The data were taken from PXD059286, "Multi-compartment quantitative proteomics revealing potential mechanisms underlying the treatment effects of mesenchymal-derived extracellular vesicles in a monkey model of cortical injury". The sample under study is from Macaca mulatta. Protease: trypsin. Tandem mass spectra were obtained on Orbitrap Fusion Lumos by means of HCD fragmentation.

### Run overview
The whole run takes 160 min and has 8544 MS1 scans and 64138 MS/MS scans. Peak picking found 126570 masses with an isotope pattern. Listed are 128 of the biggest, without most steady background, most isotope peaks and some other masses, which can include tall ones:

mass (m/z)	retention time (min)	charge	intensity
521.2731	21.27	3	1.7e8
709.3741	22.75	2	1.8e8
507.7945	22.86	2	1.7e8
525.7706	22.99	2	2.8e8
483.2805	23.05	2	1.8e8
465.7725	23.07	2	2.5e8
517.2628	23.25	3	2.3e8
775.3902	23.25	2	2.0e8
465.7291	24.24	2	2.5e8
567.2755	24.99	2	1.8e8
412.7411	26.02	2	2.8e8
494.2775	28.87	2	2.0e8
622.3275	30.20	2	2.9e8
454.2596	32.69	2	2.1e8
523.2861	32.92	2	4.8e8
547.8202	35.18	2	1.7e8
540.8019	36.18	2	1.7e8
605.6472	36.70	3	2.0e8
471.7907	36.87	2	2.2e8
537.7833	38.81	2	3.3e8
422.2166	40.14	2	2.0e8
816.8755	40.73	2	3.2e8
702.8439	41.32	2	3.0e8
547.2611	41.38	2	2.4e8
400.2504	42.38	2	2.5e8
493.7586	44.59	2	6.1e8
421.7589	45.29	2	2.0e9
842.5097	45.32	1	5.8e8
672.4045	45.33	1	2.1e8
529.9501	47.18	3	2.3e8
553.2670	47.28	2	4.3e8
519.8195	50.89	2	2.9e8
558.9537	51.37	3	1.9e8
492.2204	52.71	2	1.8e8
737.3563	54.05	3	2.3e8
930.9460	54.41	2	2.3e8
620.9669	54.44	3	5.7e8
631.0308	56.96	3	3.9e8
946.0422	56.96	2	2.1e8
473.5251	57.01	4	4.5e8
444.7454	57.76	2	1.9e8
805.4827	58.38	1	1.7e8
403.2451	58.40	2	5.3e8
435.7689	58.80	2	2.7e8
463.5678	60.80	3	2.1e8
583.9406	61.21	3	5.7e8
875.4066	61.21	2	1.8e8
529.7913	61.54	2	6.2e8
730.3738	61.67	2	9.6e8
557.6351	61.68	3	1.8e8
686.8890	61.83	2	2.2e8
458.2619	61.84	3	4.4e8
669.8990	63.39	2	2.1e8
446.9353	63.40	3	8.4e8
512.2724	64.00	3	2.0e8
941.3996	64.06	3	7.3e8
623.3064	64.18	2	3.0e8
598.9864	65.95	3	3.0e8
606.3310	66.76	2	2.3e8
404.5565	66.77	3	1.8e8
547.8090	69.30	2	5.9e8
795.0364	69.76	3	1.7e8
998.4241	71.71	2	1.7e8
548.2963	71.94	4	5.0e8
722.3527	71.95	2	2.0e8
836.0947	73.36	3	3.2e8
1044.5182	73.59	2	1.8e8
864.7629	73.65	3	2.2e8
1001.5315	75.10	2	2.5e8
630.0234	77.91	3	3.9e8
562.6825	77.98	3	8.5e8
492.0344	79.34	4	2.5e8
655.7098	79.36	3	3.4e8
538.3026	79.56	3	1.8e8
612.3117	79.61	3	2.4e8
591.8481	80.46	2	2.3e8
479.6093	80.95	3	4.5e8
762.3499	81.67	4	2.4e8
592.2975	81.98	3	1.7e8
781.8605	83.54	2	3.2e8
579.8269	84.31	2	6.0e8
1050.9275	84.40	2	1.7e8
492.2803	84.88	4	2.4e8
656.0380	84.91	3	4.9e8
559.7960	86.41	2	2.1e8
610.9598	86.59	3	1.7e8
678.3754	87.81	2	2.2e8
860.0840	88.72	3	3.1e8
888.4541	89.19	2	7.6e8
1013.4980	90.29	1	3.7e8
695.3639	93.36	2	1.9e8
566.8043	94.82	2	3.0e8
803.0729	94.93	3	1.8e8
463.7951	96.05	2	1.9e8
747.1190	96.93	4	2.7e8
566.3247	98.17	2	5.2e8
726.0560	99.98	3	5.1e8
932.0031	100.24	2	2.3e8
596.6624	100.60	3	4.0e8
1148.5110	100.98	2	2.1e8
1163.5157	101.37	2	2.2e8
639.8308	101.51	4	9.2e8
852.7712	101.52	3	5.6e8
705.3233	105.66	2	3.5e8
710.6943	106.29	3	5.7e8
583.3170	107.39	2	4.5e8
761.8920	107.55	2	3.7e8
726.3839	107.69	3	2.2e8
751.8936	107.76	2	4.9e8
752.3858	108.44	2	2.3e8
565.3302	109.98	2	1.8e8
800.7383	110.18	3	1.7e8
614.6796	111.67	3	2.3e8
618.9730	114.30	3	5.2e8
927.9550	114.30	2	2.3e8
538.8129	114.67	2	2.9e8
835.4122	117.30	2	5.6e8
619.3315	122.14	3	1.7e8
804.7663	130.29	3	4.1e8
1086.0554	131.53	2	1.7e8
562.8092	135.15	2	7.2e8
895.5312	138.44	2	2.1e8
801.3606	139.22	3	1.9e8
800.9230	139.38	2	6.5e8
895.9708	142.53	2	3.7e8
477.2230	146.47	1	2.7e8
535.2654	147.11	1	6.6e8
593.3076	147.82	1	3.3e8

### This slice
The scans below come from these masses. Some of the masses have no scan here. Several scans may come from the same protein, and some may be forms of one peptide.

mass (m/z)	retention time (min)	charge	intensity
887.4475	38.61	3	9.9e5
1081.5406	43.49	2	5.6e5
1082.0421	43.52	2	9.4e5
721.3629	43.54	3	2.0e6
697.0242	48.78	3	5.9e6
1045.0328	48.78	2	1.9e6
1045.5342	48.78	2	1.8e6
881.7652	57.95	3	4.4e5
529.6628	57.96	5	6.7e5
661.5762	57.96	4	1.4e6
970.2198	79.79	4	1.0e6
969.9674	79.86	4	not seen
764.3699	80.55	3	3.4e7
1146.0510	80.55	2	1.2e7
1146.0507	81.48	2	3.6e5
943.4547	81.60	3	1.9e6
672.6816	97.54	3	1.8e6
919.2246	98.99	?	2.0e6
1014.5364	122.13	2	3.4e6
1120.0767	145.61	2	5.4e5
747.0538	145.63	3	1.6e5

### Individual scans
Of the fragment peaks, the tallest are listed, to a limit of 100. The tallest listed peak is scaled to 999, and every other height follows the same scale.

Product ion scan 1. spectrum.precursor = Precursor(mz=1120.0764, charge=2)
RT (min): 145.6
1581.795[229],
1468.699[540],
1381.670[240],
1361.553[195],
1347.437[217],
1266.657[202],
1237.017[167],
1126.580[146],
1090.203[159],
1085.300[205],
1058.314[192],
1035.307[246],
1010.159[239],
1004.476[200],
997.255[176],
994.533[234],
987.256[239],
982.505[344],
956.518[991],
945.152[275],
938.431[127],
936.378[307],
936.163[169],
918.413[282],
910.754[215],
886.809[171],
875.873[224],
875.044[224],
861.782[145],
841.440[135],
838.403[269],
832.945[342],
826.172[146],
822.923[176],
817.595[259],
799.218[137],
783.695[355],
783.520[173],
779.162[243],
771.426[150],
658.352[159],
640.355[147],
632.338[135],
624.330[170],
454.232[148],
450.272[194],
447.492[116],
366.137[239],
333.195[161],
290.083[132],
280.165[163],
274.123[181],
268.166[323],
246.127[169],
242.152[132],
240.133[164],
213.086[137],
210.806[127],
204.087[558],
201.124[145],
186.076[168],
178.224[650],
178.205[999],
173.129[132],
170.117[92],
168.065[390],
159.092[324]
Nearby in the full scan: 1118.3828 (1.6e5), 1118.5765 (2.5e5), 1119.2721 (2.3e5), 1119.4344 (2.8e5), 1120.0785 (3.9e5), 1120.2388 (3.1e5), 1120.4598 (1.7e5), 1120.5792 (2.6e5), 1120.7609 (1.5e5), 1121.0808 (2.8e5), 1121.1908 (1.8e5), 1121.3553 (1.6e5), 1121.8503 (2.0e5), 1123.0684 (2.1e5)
Match: ATLVC[Carbamidomethyl]LISDFYPGAVEVAWK
Certainty: 0.90
Protein: a variant or close relative of Ig-like domain-containing protein (F7DKI0)
What each peak is:
* 956.52 = y9
* 1468.70 = y13
* 159.09 = W immonium
* 268.17 = b3-H2O
* 1381.67 = y12
* 1581.80 = y14
* 1266.66 = y11
* 333.20 = y2
* 658.35 = b6
* 454.23 = PGAVE internal
* 640.36 = b6-H2O
* 841.44 = y8-H2O
* 632.34 = y5

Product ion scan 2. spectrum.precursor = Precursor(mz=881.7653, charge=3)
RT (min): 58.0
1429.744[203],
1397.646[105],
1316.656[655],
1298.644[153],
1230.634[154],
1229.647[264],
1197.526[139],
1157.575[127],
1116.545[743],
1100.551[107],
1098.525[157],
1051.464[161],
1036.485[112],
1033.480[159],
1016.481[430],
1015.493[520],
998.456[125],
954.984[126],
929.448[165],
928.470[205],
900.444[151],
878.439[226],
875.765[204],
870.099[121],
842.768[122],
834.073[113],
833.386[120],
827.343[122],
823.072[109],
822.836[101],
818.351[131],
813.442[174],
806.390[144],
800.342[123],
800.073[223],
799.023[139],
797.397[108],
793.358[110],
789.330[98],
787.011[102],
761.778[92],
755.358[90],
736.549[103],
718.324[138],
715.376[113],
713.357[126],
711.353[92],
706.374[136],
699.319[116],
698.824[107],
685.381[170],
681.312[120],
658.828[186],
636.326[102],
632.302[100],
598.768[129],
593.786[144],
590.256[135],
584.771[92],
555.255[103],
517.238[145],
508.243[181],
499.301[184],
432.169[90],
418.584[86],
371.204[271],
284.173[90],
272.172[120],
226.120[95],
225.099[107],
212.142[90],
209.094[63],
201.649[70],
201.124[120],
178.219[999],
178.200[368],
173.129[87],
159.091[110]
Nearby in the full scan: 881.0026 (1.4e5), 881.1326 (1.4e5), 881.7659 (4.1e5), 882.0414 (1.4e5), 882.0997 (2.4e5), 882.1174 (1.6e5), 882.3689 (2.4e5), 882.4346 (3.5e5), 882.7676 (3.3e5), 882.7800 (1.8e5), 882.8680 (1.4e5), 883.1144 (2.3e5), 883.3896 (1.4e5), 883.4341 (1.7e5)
Match: QSNNKYAASSYLSLTSDQWKSHK
Certainty: 0.99
Protein: Ig-like domain-containing protein (F7DKI0)
What each peak is:
* 1116.55 = y9
* 1316.66 = y11
* 1015.49 = y8
* 371.20 = y3
* 1229.65 = y10
* 928.47 = y7
* 875.77 = precursor-H2O³⁺
* 1429.74 = y12
* 658.83 = y11²⁺
* 499.30 = y4
* 508.24 = y8²⁺
* 813.44 = y6
* 685.38 = y5
* 1051.46 = b10
* 1033.48 = b10-H2O
* 1098.53 = y9-H2O
* 1298.64 = y11-H2O
* 517.24 = b10-H2O²⁺
* 806.39 = b7
* 1197.53 = b11-NH3
* 718.32 = b6-NH3
* 706.37 = y12-H2O²⁺
* 598.77 = b11-H2O²⁺
* 1157.58 = y20²⁺
* 954.98 = y17²⁺
* 998.46 = y8-NH3
* 201.12 = LS internal
* 699.32 = b13-NH3²⁺
* 715.38 = y12²⁺
* 159.09 = W immonium
* 698.82 = b13-H2O²⁺
* 1100.55 = y19²⁺
* 225.10 = SH internal
* 1397.65 = b13-NH3
* 555.26 = b5-NH3
* 755.36 = b14-H2O²⁺
* 284.17 = y2
* 432.17 = TSDQ internal
* 173.13 = LS-CO internal

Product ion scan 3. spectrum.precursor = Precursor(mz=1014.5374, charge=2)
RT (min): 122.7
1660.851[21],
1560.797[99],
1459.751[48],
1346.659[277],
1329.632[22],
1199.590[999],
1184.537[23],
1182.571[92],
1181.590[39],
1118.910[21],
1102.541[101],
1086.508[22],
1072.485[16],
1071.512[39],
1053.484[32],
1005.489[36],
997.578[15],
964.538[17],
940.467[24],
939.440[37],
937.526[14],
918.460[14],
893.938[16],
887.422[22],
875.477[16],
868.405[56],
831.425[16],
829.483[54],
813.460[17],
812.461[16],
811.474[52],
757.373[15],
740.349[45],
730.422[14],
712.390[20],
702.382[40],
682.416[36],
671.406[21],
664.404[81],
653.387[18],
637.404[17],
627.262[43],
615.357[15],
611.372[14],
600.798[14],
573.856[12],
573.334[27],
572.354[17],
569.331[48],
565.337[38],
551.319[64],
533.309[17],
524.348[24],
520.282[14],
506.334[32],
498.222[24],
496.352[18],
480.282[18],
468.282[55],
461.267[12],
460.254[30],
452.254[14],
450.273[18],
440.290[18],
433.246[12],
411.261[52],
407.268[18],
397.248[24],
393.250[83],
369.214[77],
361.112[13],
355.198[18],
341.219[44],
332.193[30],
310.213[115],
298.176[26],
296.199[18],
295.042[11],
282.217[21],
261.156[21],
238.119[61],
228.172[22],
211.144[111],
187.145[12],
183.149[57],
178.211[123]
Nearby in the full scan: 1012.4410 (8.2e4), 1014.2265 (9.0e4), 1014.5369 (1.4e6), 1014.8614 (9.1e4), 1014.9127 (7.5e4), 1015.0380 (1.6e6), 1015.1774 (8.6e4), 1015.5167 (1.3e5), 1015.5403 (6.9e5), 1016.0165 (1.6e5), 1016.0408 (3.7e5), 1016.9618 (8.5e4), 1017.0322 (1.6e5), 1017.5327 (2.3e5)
Match: ASPLVTLFPPSSEELQANK
Certainty: 0.99
Protein: a variant or close relative of Ig-like domain-containing protein (F7DKI0)
What each peak is:
* 1199.59 = y11
* 1346.66 = y12
* 310.21 = PLV internal
* 211.14 = PL internal
* 1102.54 = y10
* 1560.80 = y14
* 1182.57 = y11-NH3
* 664.40 = b7-H2O
* 369.21 = b4
* 551.32 = b6-H2O
* 238.12 = b3-H2O
* 183.15 = PL-CO internal
* 468.28 = b5
* 829.48 = b8
* 411.26 = PLVT internal
* 811.47 = b8-H2O
* 1459.75 = y13
* 569.33 = b6
* 341.22 = a4
* 627.26 = PPSSEE internal
* 702.38 = y6
* 1181.59 = y11-H2O
* 682.42 = b7
* 1005.49 = y9
* 460.25 = y4
* 332.19 = y3
* 573.33 = y5
* 298.18 = SPL internal
* 498.22 = PPSSE internal
* 524.35 = PLVTL internal
* 397.25 = SPLV internal
* 1329.63 = y12-NH3
* 261.16 = y2
* 450.27 = b5-H2O
* 440.29 = a5
* 831.43 = y7
* 918.46 = y8

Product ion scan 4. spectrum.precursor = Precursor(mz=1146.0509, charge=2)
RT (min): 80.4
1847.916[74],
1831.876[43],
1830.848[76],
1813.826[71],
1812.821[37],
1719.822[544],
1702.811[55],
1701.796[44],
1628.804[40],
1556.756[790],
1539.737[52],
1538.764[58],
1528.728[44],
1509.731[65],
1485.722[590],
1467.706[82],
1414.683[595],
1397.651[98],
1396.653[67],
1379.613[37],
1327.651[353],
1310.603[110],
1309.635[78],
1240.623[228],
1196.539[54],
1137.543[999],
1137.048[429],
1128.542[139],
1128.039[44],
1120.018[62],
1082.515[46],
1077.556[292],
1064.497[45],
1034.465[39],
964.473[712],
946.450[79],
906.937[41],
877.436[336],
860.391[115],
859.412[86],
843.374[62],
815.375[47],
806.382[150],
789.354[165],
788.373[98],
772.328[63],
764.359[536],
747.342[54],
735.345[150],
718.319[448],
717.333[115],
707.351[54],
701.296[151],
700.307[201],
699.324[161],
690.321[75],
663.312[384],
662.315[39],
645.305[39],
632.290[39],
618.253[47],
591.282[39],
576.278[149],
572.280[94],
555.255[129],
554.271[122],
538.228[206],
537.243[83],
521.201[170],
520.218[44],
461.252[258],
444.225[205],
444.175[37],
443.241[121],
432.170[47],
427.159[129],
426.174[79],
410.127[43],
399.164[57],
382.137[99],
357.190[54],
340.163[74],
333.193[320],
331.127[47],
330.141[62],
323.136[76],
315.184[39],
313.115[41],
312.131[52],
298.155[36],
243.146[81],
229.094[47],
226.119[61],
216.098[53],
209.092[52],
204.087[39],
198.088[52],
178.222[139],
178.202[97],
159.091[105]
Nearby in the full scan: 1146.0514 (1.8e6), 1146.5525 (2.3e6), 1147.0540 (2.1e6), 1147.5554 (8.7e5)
Relative to scan 2, this peptide measures about 352.19 Da lighter. Shared peaks include that scan's b7. Shifted by that mass: that scan's y5 to 333.19 (y2 here), y6 to 461.25 (y3 here), y7 to 576.28 (y4 here), y8 to 663.31 (y5 here), y9 to 764.36 (y6 here).
Match: QSNNKYAASSYLSLTSDQWK
Certainty: 0.99
Protein: Ig-like domain-containing protein (F7DKI0)
What each peak is:
* 1137.54 = precursor-NH3²⁺
* 1556.76 = y14
* 964.47 = y8
* 1485.72 = y13
* 1719.82 = y15
* 764.36 = y6
* 718.32 = b6-NH3
* 1137.05 = precursor-H2O²⁺
* 663.31 = y5
* 877.44 = y7
* 333.19 = y2
* 1077.56 = y9
* 461.25 = y3
* 1240.62 = y10
* 444.23 = y3-NH3
* 789.35 = b7-NH3
* 699.32 = b13-NH3²⁺
* 735.35 = b6
* 806.38 = b7
* 576.28 = y4
* 427.16 = b4-NH3
* 555.26 = b5-NH3
* 554.27 = b5-H2O
* 443.24 = y3-H2O
* 717.33 = b6-H2O
* 860.39 = b8-NH3
* 1310.60 = b12-NH3
* 159.09 = W immonium
* 1397.65 = b13-NH3
* 788.37 = b7-H2O
* 572.28 = b5
* 859.41 = b8-H2O
* 1467.71 = y13-H2O
* 243.15 = NK internal
* 946.45 = b9-H2O
* 426.17 = b4-H2O
* 1830.85 = b17
* 1847.92 = y16
* 1813.83 = b17-NH3
* 1396.65 = b13-H2O
* 1509.73 = b14-H2O
* 330.14 = b3
* 1538.76 = y14-H2O
* 1702.81 = y15-NH3
* 357.19 = NNK internal
* 1196.54 = b11-H2O
* 707.35 = a6
* 216.10 = b2
* 312.13 = b3-H2O
* 198.09 = b2-H2O
* 1539.74 = y14-NH3
* 331.13 = SDQ internal
* 432.17 = TSDQ internal
* 229.09 = NN internal
* 1064.50 = b19-NH3²⁺
* 1701.80 = y15-H2O
* 313.12 = b3-NH3
* 1628.80 = b15
* 1034.47 = b10-NH3
* 645.31 = y5-H2O
* 315.18 = y2-H2O

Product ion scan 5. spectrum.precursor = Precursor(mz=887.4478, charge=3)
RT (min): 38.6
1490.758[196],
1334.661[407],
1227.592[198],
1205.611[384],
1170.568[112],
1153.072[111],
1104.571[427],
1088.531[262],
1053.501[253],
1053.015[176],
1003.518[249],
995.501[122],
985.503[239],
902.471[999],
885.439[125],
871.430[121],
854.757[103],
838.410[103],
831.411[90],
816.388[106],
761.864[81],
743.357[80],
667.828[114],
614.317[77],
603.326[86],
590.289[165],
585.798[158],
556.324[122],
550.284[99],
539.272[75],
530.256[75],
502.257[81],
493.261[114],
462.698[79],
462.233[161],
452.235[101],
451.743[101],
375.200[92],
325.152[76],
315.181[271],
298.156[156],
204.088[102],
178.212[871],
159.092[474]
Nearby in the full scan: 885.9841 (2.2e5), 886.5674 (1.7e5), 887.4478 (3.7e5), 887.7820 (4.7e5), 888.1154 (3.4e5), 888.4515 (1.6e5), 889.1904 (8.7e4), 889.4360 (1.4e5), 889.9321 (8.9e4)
Match: VAWKADGSAVNAGVETTTPSKQSNNK
Certainty: 0.99
Protein: Ig-like domain-containing protein (F7DKI0)
What each peak is:
* 902.47 = y8
* 159.09 = W immonium
* 1104.57 = y10
* 1334.66 = y12
* 1205.61 = y11
* 315.18 = WK internal
* 1088.53 = y22²⁺
* 1003.52 = y9
* 985.50 = b10
* 1227.59 = b13
* 1490.76 = y14
* 1053.02 = y21²⁺
* 590.29 = y5
* 462.23 = y4
* 585.80 = b12²⁺
* 885.44 = y8-NH3
* 556.32 = b5
* 995.50 = y20²⁺
* 871.43 = b18-NH3²⁺
* 667.83 = y12²⁺
* 493.26 = b10²⁺
* 838.41 = y16²⁺
* 451.74 = y8²⁺
* 550.28 = b11²⁺
* 375.20 = y3
* 502.26 = y9²⁺
* 614.32 = b13²⁺

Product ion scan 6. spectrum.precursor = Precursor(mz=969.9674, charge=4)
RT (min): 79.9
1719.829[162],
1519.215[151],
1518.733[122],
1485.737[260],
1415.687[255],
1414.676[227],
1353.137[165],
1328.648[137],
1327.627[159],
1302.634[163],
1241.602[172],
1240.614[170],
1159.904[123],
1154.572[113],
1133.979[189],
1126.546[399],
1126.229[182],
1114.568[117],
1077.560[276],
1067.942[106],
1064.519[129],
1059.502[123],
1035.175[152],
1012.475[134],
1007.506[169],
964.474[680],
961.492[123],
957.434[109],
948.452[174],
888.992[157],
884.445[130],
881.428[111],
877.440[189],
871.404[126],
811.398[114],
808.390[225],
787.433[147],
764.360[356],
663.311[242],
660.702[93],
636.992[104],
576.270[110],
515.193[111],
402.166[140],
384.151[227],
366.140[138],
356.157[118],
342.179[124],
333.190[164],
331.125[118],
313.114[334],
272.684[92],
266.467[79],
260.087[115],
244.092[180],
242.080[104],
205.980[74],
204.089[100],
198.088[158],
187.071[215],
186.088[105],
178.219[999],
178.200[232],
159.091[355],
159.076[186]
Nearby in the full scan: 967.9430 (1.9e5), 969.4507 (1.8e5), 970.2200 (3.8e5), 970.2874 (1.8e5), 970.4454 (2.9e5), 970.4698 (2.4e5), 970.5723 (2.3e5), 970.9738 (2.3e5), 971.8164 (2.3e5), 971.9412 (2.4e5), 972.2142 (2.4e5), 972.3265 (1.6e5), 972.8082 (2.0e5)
Against scan 4, this peptide measures about 1585.75 Da heavier. Shared peaks include that scan's y5, y6, y7, y8, y9, y10, y13 and y15.
Match: ADGSAVNAGVETTTPSKQSNNKYAASSYLSLTSDQWK
Certainty: 0.99
Protein: Ig-like domain-containing protein (F7DKI0)
What each peak is:
* 964.47 = y8
* 764.36 = y6
* 159.09 = W immonium
* 313.11 = b4-H2O
* 1077.56 = y9
* 1485.74 = y13
* 1415.69 = y12 isotope
* 663.31 = y5
* 1414.68 = y12
* 384.15 = b5-H2O
* 187.07 = b2
* 877.44 = y7
* 159.08 = a2
* 1126.23 = y31³⁺
* 244.09 = b3
* 1240.61 = y10
* 333.19 = y2
* 1719.83 = y15
* 1327.63 = y11
* 402.17 = b5
* 1012.48 = y27³⁺
* 1064.52 = y29³⁺
* 342.18 = VNAG internal
* 331.13 = b4
* 260.09 = DGS internal
* 576.27 = y4
* 186.09 = NA internal

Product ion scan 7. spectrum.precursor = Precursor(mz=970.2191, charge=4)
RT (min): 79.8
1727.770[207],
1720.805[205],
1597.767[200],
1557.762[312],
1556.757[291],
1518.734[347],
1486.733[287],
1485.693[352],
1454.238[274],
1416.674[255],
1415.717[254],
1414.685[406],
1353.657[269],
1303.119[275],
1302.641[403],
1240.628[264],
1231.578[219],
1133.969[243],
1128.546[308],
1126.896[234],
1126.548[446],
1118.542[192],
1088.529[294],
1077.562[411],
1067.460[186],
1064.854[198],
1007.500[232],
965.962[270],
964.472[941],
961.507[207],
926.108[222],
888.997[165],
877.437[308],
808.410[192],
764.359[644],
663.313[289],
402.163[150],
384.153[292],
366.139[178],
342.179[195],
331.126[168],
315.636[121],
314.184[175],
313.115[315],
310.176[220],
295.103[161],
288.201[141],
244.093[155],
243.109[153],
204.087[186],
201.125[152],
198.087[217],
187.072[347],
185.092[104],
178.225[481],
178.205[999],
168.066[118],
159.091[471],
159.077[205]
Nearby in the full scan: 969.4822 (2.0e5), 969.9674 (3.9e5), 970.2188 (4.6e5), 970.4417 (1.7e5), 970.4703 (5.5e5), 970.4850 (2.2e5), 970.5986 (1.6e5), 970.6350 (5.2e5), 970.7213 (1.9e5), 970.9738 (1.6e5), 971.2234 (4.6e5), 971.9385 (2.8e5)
Match: ADGSAVNAGVETTTPSKQSNNKYAASSYLSLTSDQWK picked at isotope +1
Certainty: 0.45
Not ruled out: ADGSAVNAGVETTTPSKQSNN[Deamidated]KYAASSYLSLTSDQWK (confidence 0.20); ADGSAVNAGVETTTPSKQSN[Deamidated]NKYAASSYLSLTSDQWK (confidence 0.20)
Deamidation and a 13C precursor both add about 1 Da.
Protein: Ig-like domain-containing protein (F7DKI0)
What each peak is under the best match:
* 964.47 = y8
* 764.36 = y6
* 159.09 = W immonium
* 1077.56 = y9
* 1414.69 = y12
* 187.07 = b2
* 313.12 = b4-H2O
* 1557.76 = y14 isotope
* 877.44 = y7
* 384.15 = b5-H2O
* 1556.76 = y14
* 663.31 = y5
* 1240.63 = y10
* 159.08 = a2
* 342.18 = VNAG internal
* 331.13 = b4
* 244.09 = b3
* 243.11 = NAG internal
* 402.16 = b5

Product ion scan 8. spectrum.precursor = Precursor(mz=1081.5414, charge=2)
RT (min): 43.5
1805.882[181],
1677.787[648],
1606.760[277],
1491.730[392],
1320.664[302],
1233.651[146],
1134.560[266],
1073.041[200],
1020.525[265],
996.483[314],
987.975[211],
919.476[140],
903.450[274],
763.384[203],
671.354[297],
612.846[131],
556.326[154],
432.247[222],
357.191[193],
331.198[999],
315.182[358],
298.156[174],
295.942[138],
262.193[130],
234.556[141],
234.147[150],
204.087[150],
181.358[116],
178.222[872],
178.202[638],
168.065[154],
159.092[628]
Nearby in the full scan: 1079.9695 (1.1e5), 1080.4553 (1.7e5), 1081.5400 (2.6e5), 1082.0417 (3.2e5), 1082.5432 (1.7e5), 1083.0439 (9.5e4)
Match: VAWKADGNSVNTGVETTTPSK
Certainty: 0.99
Protein: a variant or close relative of Ig-like domain-containing protein (F7DKI0)
What each peak is:
* 331.20 = y3
* 1677.79 = y17
* 159.09 = W immonium
* 1491.73 = y15
* 315.18 = WK internal
* 996.48 = y19²⁺
* 1320.66 = y13
* 671.35 = b6
* 1606.76 = y16
* 903.45 = y18²⁺
* 1134.56 = y11
* 1020.53 = y10
* 432.25 = y4
* 987.98 = y19-NH3²⁺
* 763.38 = y7
* 1073.04 = precursor-NH3²⁺
* 357.19 = b3
* 1805.88 = y18
* 556.33 = b5
* 234.15 = y2
* 919.48 = y9

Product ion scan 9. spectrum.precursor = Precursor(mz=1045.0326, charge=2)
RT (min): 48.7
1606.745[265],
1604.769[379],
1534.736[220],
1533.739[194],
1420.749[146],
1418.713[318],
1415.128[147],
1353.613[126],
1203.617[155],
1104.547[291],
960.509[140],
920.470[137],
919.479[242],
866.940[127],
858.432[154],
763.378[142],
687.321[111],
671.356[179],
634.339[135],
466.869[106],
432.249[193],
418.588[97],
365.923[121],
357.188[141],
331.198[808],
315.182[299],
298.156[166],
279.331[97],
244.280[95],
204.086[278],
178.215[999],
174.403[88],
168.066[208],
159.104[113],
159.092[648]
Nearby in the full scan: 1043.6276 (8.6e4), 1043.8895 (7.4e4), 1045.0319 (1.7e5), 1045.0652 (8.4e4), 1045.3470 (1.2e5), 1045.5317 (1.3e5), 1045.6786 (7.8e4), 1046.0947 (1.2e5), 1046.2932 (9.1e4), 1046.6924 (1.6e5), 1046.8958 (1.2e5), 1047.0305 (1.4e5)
Relative to scan 5, this peptide measures about 571.27 Da lighter. Shifted by that mass: scan 5's y8 to 331.20 (y3 here), y9 to 432.25 (y4 here), y11 to 634.34 (y6 here), y12 to 763.38 (y7 here), y14 to 919.48 (y9 here).
Match: VAWKADGSAVNAGVETTTPSK
Certainty: 0.99
Protein: Ig-like domain-containing protein (F7DKI0)
What each peak is:
* 331.20 = y3
* 159.09 = W immonium
* 1604.77 = y17
* 1418.71 = y15
* 315.18 = WK internal
* 1104.55 = y11
* 919.48 = y9
* 1534.74 = y16 isotope
* 1533.74 = y16
* 432.25 = y4
* 671.36 = b6
* 1203.62 = y12
* 858.43 = y18-NH3²⁺
* 763.38 = y7
* 357.19 = b3
* 634.34 = y6
* 866.94 = y18²⁺

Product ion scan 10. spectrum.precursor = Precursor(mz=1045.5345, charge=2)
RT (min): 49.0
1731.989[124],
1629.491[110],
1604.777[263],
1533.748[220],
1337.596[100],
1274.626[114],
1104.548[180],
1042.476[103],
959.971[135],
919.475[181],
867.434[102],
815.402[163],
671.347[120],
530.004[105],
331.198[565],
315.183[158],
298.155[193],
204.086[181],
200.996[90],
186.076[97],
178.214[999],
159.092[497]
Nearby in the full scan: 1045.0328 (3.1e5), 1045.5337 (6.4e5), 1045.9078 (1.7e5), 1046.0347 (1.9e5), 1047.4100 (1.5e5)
Match: VAWKADGSAVNAGVETTTPSK picked at isotope +1
Certainty: 0.90
Protein: Ig-like domain-containing protein (F7DKI0)
What each peak is:
* 331.20 = y3
* 159.09 = W immonium
* 1604.78 = y17
* 1533.75 = y16
* 919.48 = y9
* 1104.55 = y11
* 815.40 = b8
* 315.18 = WK internal
* 959.97 = y19²⁺
* 671.35 = b6

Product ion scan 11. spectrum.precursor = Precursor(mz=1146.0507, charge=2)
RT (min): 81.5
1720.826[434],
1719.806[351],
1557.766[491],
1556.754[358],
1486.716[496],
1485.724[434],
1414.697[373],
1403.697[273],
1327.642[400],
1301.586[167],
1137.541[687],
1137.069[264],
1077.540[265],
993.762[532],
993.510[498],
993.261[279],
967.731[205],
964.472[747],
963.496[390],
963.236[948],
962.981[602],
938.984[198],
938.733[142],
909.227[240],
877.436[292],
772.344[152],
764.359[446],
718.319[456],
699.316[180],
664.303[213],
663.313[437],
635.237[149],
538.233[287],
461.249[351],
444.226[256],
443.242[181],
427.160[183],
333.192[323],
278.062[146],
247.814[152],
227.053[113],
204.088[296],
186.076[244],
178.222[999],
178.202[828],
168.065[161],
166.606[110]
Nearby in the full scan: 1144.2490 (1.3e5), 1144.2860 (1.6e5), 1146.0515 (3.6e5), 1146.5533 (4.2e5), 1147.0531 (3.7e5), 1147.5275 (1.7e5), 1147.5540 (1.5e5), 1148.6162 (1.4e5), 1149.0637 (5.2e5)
Same precursor as scan 4. The peaks in common include that scan's y5, y6, y7, y8, y9, y13, y14 and y15.
Match: QSNNKYAASSYLSLTSDQWK
Certainty: 0.99
Protein: Ig-like domain-containing protein (F7DKI0)
What each peak is:
* 964.47 = y8
* 1137.54 = precursor-NH3²⁺
* 1486.72 = y13 isotope
* 1557.77 = y14 isotope
* 718.32 = b6-NH3
* 764.36 = y6
* 663.31 = y5
* 1485.72 = y13
* 1327.64 = b12
* 1414.70 = y12
* 1556.75 = y14
* 1719.81 = y15
* 461.25 = y3
* 333.19 = y2
* 877.44 = y7
* 1077.54 = y9
* 444.23 = y3-NH3
* 427.16 = b4-NH3
* 443.24 = y3-H2O
* 699.32 = b13-NH3²⁺

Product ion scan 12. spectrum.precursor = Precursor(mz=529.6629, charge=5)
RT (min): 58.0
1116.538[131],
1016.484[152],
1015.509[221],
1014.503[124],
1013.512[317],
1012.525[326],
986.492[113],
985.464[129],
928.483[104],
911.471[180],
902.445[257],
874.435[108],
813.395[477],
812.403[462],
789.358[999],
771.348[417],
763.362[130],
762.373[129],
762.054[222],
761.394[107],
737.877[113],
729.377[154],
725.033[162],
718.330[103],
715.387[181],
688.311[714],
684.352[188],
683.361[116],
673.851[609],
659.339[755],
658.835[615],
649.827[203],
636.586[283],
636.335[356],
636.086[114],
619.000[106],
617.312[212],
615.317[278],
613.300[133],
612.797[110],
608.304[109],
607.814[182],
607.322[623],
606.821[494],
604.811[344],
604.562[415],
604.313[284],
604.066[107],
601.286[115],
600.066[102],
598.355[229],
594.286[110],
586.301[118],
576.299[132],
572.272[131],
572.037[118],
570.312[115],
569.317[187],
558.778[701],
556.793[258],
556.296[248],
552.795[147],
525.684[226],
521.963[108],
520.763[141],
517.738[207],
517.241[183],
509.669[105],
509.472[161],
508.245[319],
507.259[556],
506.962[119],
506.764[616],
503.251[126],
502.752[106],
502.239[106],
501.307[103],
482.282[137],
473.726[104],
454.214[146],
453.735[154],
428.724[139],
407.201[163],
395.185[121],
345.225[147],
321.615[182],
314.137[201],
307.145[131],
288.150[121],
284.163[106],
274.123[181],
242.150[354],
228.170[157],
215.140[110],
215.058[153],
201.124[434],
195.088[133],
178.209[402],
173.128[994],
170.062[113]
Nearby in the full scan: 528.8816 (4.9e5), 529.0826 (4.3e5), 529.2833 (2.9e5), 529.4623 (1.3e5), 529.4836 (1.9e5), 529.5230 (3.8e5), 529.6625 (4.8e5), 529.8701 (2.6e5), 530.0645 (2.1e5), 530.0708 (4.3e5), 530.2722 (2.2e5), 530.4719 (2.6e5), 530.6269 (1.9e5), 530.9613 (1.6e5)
Match: QSNNKYAASSYLSLTSDQWKSHK picked at isotope +1
Certainty: 0.55
Protein: Ig-like domain-containing protein (F7DKI0), if the peptide is right
What each peak is:
* 789.36 = b7-NH3
* 659.34 = y11²⁺ isotope
* 558.78 = y9²⁺
* 658.84 = y11²⁺
* 508.25 = y8²⁺
* 615.32 = y10²⁺
* 1015.51 = y8
* 517.74 = b10-NH3²⁺
* 649.83 = y11-H2O²⁺
* 517.24 = b10-H2O²⁺
* 715.39 = y12²⁺
* 613.30 = y16³⁺
* 572.27 = b5
* 1116.54 = y9
* 395.19 = b7-NH3²⁺
* 473.73 = b9-H2O²⁺

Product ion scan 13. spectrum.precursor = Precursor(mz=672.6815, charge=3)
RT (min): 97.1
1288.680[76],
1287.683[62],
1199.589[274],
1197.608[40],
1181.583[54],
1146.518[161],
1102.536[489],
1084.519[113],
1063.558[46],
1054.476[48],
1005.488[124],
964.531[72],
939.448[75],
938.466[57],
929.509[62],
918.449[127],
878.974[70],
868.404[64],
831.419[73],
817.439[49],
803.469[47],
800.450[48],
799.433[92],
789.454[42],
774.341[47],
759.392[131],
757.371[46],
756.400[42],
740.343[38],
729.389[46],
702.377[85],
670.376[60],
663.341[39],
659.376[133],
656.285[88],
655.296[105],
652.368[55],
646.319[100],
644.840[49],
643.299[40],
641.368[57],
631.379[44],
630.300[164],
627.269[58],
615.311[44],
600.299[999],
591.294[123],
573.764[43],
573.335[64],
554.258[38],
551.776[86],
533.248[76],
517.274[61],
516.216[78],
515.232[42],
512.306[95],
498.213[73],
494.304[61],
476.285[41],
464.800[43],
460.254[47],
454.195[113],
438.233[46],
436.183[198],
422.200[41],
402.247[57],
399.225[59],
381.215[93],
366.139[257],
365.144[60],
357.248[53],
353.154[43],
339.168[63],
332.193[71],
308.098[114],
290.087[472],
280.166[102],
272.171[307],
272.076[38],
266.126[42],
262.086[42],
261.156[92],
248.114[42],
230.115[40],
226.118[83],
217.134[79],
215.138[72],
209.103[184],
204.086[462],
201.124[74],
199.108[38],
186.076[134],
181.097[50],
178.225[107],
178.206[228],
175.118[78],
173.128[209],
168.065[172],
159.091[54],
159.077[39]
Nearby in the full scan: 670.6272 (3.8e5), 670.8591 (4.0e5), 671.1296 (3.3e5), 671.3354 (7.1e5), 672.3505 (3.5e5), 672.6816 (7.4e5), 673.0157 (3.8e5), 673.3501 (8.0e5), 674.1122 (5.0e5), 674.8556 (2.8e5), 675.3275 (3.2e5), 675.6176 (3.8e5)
Match: ASPTVTLFPPSSEELQANK
Certainty: 0.98
Protein: Ig-like domain-containing protein (F7DKI0)
What each peak is:
* 600.30 = y11²⁺
* 1102.54 = y10
* 1199.59 = y11
* 659.38 = PTVTLF internal
* 918.45 = y8
* 1005.49 = y9
* 591.29 = y11-H2O²⁺
* 1084.52 = y10-H2O
* 512.31 = PTVTL internal
* 799.43 = b8-H2O
* 261.16 = y2
* 551.78 = y10²⁺
* 702.38 = y6
* 831.42 = y7
* 332.19 = y3
* 573.34 = y5
* 339.17 = b4-H2O
* 670.38 = b7
* 399.23 = PTVT internal
* 652.37 = b7-H2O
* 1181.58 = y11-H2O
* 817.44 = b8
* 460.25 = y4
* 438.23 = b5-H2O
* 789.45 = a8
* 159.08 = b2

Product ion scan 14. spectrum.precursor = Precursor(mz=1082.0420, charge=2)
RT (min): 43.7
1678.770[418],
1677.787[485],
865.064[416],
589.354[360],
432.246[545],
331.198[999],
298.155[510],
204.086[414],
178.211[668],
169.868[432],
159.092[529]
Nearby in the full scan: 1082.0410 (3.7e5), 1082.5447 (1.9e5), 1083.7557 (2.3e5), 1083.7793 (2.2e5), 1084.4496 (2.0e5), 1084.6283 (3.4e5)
Match: VAWKADGNSVNTGVETTTPSK picked at isotope +1
Certainty: 0.60
Protein: a variant or close relative of Ig-like domain-containing protein (F7DKI0), if the peptide is right
What each peak is:
* 331.20 = y3
* 432.25 = y4
* 159.09 = W immonium
* 1677.79 = y17

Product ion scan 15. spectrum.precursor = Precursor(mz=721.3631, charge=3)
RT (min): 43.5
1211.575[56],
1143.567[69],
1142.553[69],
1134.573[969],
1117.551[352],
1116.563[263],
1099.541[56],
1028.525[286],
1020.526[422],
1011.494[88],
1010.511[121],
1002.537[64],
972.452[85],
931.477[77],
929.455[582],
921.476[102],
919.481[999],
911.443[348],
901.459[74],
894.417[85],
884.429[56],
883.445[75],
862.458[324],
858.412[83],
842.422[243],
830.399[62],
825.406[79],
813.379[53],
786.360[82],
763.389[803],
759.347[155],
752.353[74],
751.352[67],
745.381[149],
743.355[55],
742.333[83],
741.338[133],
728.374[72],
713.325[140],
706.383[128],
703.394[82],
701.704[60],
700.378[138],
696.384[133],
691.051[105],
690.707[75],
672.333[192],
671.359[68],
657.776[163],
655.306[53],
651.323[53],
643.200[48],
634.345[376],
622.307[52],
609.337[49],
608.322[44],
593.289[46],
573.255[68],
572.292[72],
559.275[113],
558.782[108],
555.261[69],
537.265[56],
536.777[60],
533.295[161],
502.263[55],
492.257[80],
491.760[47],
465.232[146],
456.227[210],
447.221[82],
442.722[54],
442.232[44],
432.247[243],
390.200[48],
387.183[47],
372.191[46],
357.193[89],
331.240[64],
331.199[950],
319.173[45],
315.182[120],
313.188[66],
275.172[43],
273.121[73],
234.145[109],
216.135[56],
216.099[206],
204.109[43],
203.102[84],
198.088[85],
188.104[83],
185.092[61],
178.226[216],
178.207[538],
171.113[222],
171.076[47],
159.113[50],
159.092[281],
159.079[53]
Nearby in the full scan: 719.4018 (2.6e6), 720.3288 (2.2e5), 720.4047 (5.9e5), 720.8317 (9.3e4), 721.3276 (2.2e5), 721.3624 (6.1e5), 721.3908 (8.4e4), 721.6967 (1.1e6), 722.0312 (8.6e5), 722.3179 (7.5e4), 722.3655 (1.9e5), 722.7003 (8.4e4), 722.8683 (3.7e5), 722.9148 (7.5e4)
Same neutral mass as scan 8, at another charge and at about the same time. Recurring here: scan 8's b6, y2, y3, y4, y7, y9, y10 and y11.
Match: VAWKADGNSVNTGVETTTPSK
Certainty: 0.99
Protein: a variant or close relative of Ig-like domain-containing protein (F7DKI0)
What each peak is:
* 919.48 = y9
* 1134.57 = y11
* 331.20 = y3
* 763.39 = y7
* 929.46 = b9
* 1020.53 = y10
* 634.35 = y6
* 1117.55 = y11-NH3
* 911.44 = b9-H2O
* 862.46 = y8
* 1028.53 = b10
* 159.09 = W immonium
* 1116.56 = y11-H2O
* 432.25 = y4
* 842.42 = b8
* 171.11 = b2
* 456.23 = b9-H2O²⁺
* 216.10 = NT internal
* 533.30 = y5
* 745.38 = y7-H2O
* 465.23 = b9²⁺
* 700.38 = a7
* 1010.51 = b10-H2O
* 315.18 = WK internal
* 559.28 = y11-NH3²⁺
* 234.15 = y2
* 558.78 = y11-H2O²⁺
* 357.19 = b3
* 1011.49 = b10-NH3
* 198.09 = NT-H2O internal
* 203.10 = TT internal
* 188.10 = NT-CO internal
* 901.46 = y9-H2O
* 273.12 = NTG internal
* 728.37 = b7
* 1142.55 = b11
* 671.36 = b6
* 313.19 = y3-H2O
* 830.40 = y17-H2O²⁺
* 185.09 = PS internal
* 216.14 = y2-H2O
* 159.08 = TG internal
* 622.31 = b12²⁺
* 372.19 = KADG internal
* 608.32 = y12-H2O²⁺

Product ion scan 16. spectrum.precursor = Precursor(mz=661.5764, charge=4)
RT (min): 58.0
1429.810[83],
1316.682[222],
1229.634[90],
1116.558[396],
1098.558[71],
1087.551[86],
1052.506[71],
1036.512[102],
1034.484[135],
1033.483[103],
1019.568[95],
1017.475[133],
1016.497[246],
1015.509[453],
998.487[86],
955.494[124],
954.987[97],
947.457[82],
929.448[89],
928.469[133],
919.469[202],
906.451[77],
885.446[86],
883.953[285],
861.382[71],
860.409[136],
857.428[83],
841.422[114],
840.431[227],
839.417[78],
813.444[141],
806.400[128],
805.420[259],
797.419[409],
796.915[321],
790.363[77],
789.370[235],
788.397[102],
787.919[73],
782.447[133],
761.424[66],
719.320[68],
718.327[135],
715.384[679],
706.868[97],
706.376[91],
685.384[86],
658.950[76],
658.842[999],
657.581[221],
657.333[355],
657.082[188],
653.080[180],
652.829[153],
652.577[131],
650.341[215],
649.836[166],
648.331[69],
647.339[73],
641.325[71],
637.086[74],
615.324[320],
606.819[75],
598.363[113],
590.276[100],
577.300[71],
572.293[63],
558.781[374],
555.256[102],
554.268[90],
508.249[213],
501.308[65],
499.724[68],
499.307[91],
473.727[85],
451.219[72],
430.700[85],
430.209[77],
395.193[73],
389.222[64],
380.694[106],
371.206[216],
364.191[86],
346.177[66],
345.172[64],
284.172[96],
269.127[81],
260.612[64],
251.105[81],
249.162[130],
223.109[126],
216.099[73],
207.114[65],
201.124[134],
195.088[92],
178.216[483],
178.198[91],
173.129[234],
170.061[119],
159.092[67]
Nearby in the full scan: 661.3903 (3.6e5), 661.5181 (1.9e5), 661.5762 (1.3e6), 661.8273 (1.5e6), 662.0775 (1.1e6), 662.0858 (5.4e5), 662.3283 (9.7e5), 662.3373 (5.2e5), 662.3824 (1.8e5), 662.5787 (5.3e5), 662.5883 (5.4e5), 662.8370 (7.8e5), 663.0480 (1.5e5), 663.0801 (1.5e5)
The same neutral mass as scan 2, at another charge and at about the same time. Recurring here: scan 2's y8, y8²⁺, y9, y10, y11, y11²⁺, y12²⁺ and y17²⁺.
Match: QSNNKYAASSYLSLTSDQWKSHK
Certainty: 0.99
Protein: Ig-like domain-containing protein (F7DKI0)
What each peak is:
* 658.84 = y11²⁺
* 715.38 = y12²⁺
* 1015.51 = y8
* 797.42 = y13²⁺ isotope
* 1116.56 = y9
* 558.78 = y9²⁺
* 657.33 = precursor-NH3⁴⁺
* 796.92 = y13²⁺
* 615.32 = y10²⁺
* 883.95 = y15²⁺
* 789.37 = b7-NH3
* 173.13 = LS-CO internal
* 840.43 = y14²⁺
* 1316.68 = y11
* 657.58 = precursor-NH3⁴⁺ isotope
* 371.21 = y3
* 650.34 = y11-H2O²⁺ isotope
* 508.25 = y8²⁺
* 919.47 = y16²⁺
* 657.08 = precursor-H2O⁴⁺
* 649.84 = y11-H2O²⁺
* 813.44 = y6
* 860.41 = b8-NH3
* 1034.48 = b10-NH3
* 718.33 = b6-NH3
* 201.12 = LS internal
* 928.47 = y7
* 806.40 = b15-NH3²⁺
* 223.11 = SY-CO internal
* 955.49 = y17²⁺ isotope
* 1033.48 = b10-H2O
* 788.40 = y13-NH3²⁺
* 1036.51 = y18²⁺
* 555.26 = b5-NH3
* 954.99 = y17²⁺
* 706.87 = y12-NH3²⁺
* 284.17 = y2
* 706.38 = y12-H2O²⁺
* 499.31 = y4
* 554.27 = b5-H2O
* 1229.63 = y10
* 998.49 = y8-NH3
* 364.19 = SYL internal
* 685.38 = y5
* 430.70 = b8-NH3²⁺
* 473.73 = b9-H2O²⁺
* 251.11 = SY internal
* 430.21 = b8-H2O²⁺
* 606.82 = y10-NH3²⁺
* 216.10 = b2
* 787.92 = y13-H2O²⁺
* 1098.56 = y9-H2O
* 159.09 = W immonium
* 346.18 = SYL-H2O internal
* 572.29 = b5

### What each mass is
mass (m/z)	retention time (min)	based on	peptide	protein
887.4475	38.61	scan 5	VAWKADGSAVNAGVETTTPSKQSNNK	Ig-like domain-containing protein (F7DKI0)
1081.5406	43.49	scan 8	VAWKADGNSVNTGVETTTPSK	a variant or close relative of Ig-like domain-containing protein (F7DKI0)
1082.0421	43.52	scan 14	VAWKADGNSVNTGVETTTPSK picked at isotope +1 (uncertain)	a variant or close relative of Ig-like domain-containing protein (F7DKI0), if the peptide is right
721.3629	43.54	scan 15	VAWKADGNSVNTGVETTTPSK	a variant or close relative of Ig-like domain-containing protein (F7DKI0)
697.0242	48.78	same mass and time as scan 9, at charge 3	VAWKADGSAVNAGVETTTPSK	Ig-like domain-containing protein (F7DKI0)
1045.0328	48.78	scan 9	VAWKADGSAVNAGVETTTPSK	Ig-like domain-containing protein (F7DKI0)
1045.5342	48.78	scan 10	VAWKADGSAVNAGVETTTPSK picked at isotope +1	Ig-like domain-containing protein (F7DKI0)
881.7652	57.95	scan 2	QSNNKYAASSYLSLTSDQWKSHK	Ig-like domain-containing protein (F7DKI0)
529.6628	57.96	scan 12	QSNNKYAASSYLSLTSDQWKSHK picked at isotope +1 (uncertain)	Ig-like domain-containing protein (F7DKI0), if the peptide is right
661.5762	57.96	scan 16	QSNNKYAASSYLSLTSDQWKSHK	Ig-like domain-containing protein (F7DKI0)
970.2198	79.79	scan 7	ADGSAVNAGVETTTPSKQSNNKYAASSYLSLTSDQWK picked at isotope +1 (uncertain)	Ig-like domain-containing protein (F7DKI0)
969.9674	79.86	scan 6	ADGSAVNAGVETTTPSKQSNNKYAASSYLSLTSDQWK	Ig-like domain-containing protein (F7DKI0)
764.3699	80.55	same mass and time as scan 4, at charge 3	QSNNKYAASSYLSLTSDQWK	Ig-like domain-containing protein (F7DKI0)
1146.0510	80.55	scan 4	QSNNKYAASSYLSLTSDQWK	Ig-like domain-containing protein (F7DKI0)
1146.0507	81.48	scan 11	QSNNKYAASSYLSLTSDQWK	Ig-like domain-containing protein (F7DKI0)
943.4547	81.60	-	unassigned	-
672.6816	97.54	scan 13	ASPTVTLFPPSSEELQANK	Ig-like domain-containing protein (F7DKI0)
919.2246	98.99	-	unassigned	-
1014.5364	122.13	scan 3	ASPLVTLFPPSSEELQANK	a variant or close relative of Ig-like domain-containing protein (F7DKI0)
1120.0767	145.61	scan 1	ATLVC[Carbamidomethyl]LISDFYPGAVEVAWK	a variant or close relative of Ig-like domain-containing protein (F7DKI0)
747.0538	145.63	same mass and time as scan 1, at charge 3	ATLVC[Carbamidomethyl]LISDFYPGAVEVAWK	a variant or close relative of Ig-like domain-containing protein (F7DKI0)

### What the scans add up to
- Scans 1, 2, 3, 4, 5, 6, 7, 8, 9, 10, 11, 13, 15 and 16: 9 peptides of Ig-like domain-containing protein (F7DKI0) or of its close relatives. Scans 12 and 14 may belong here too.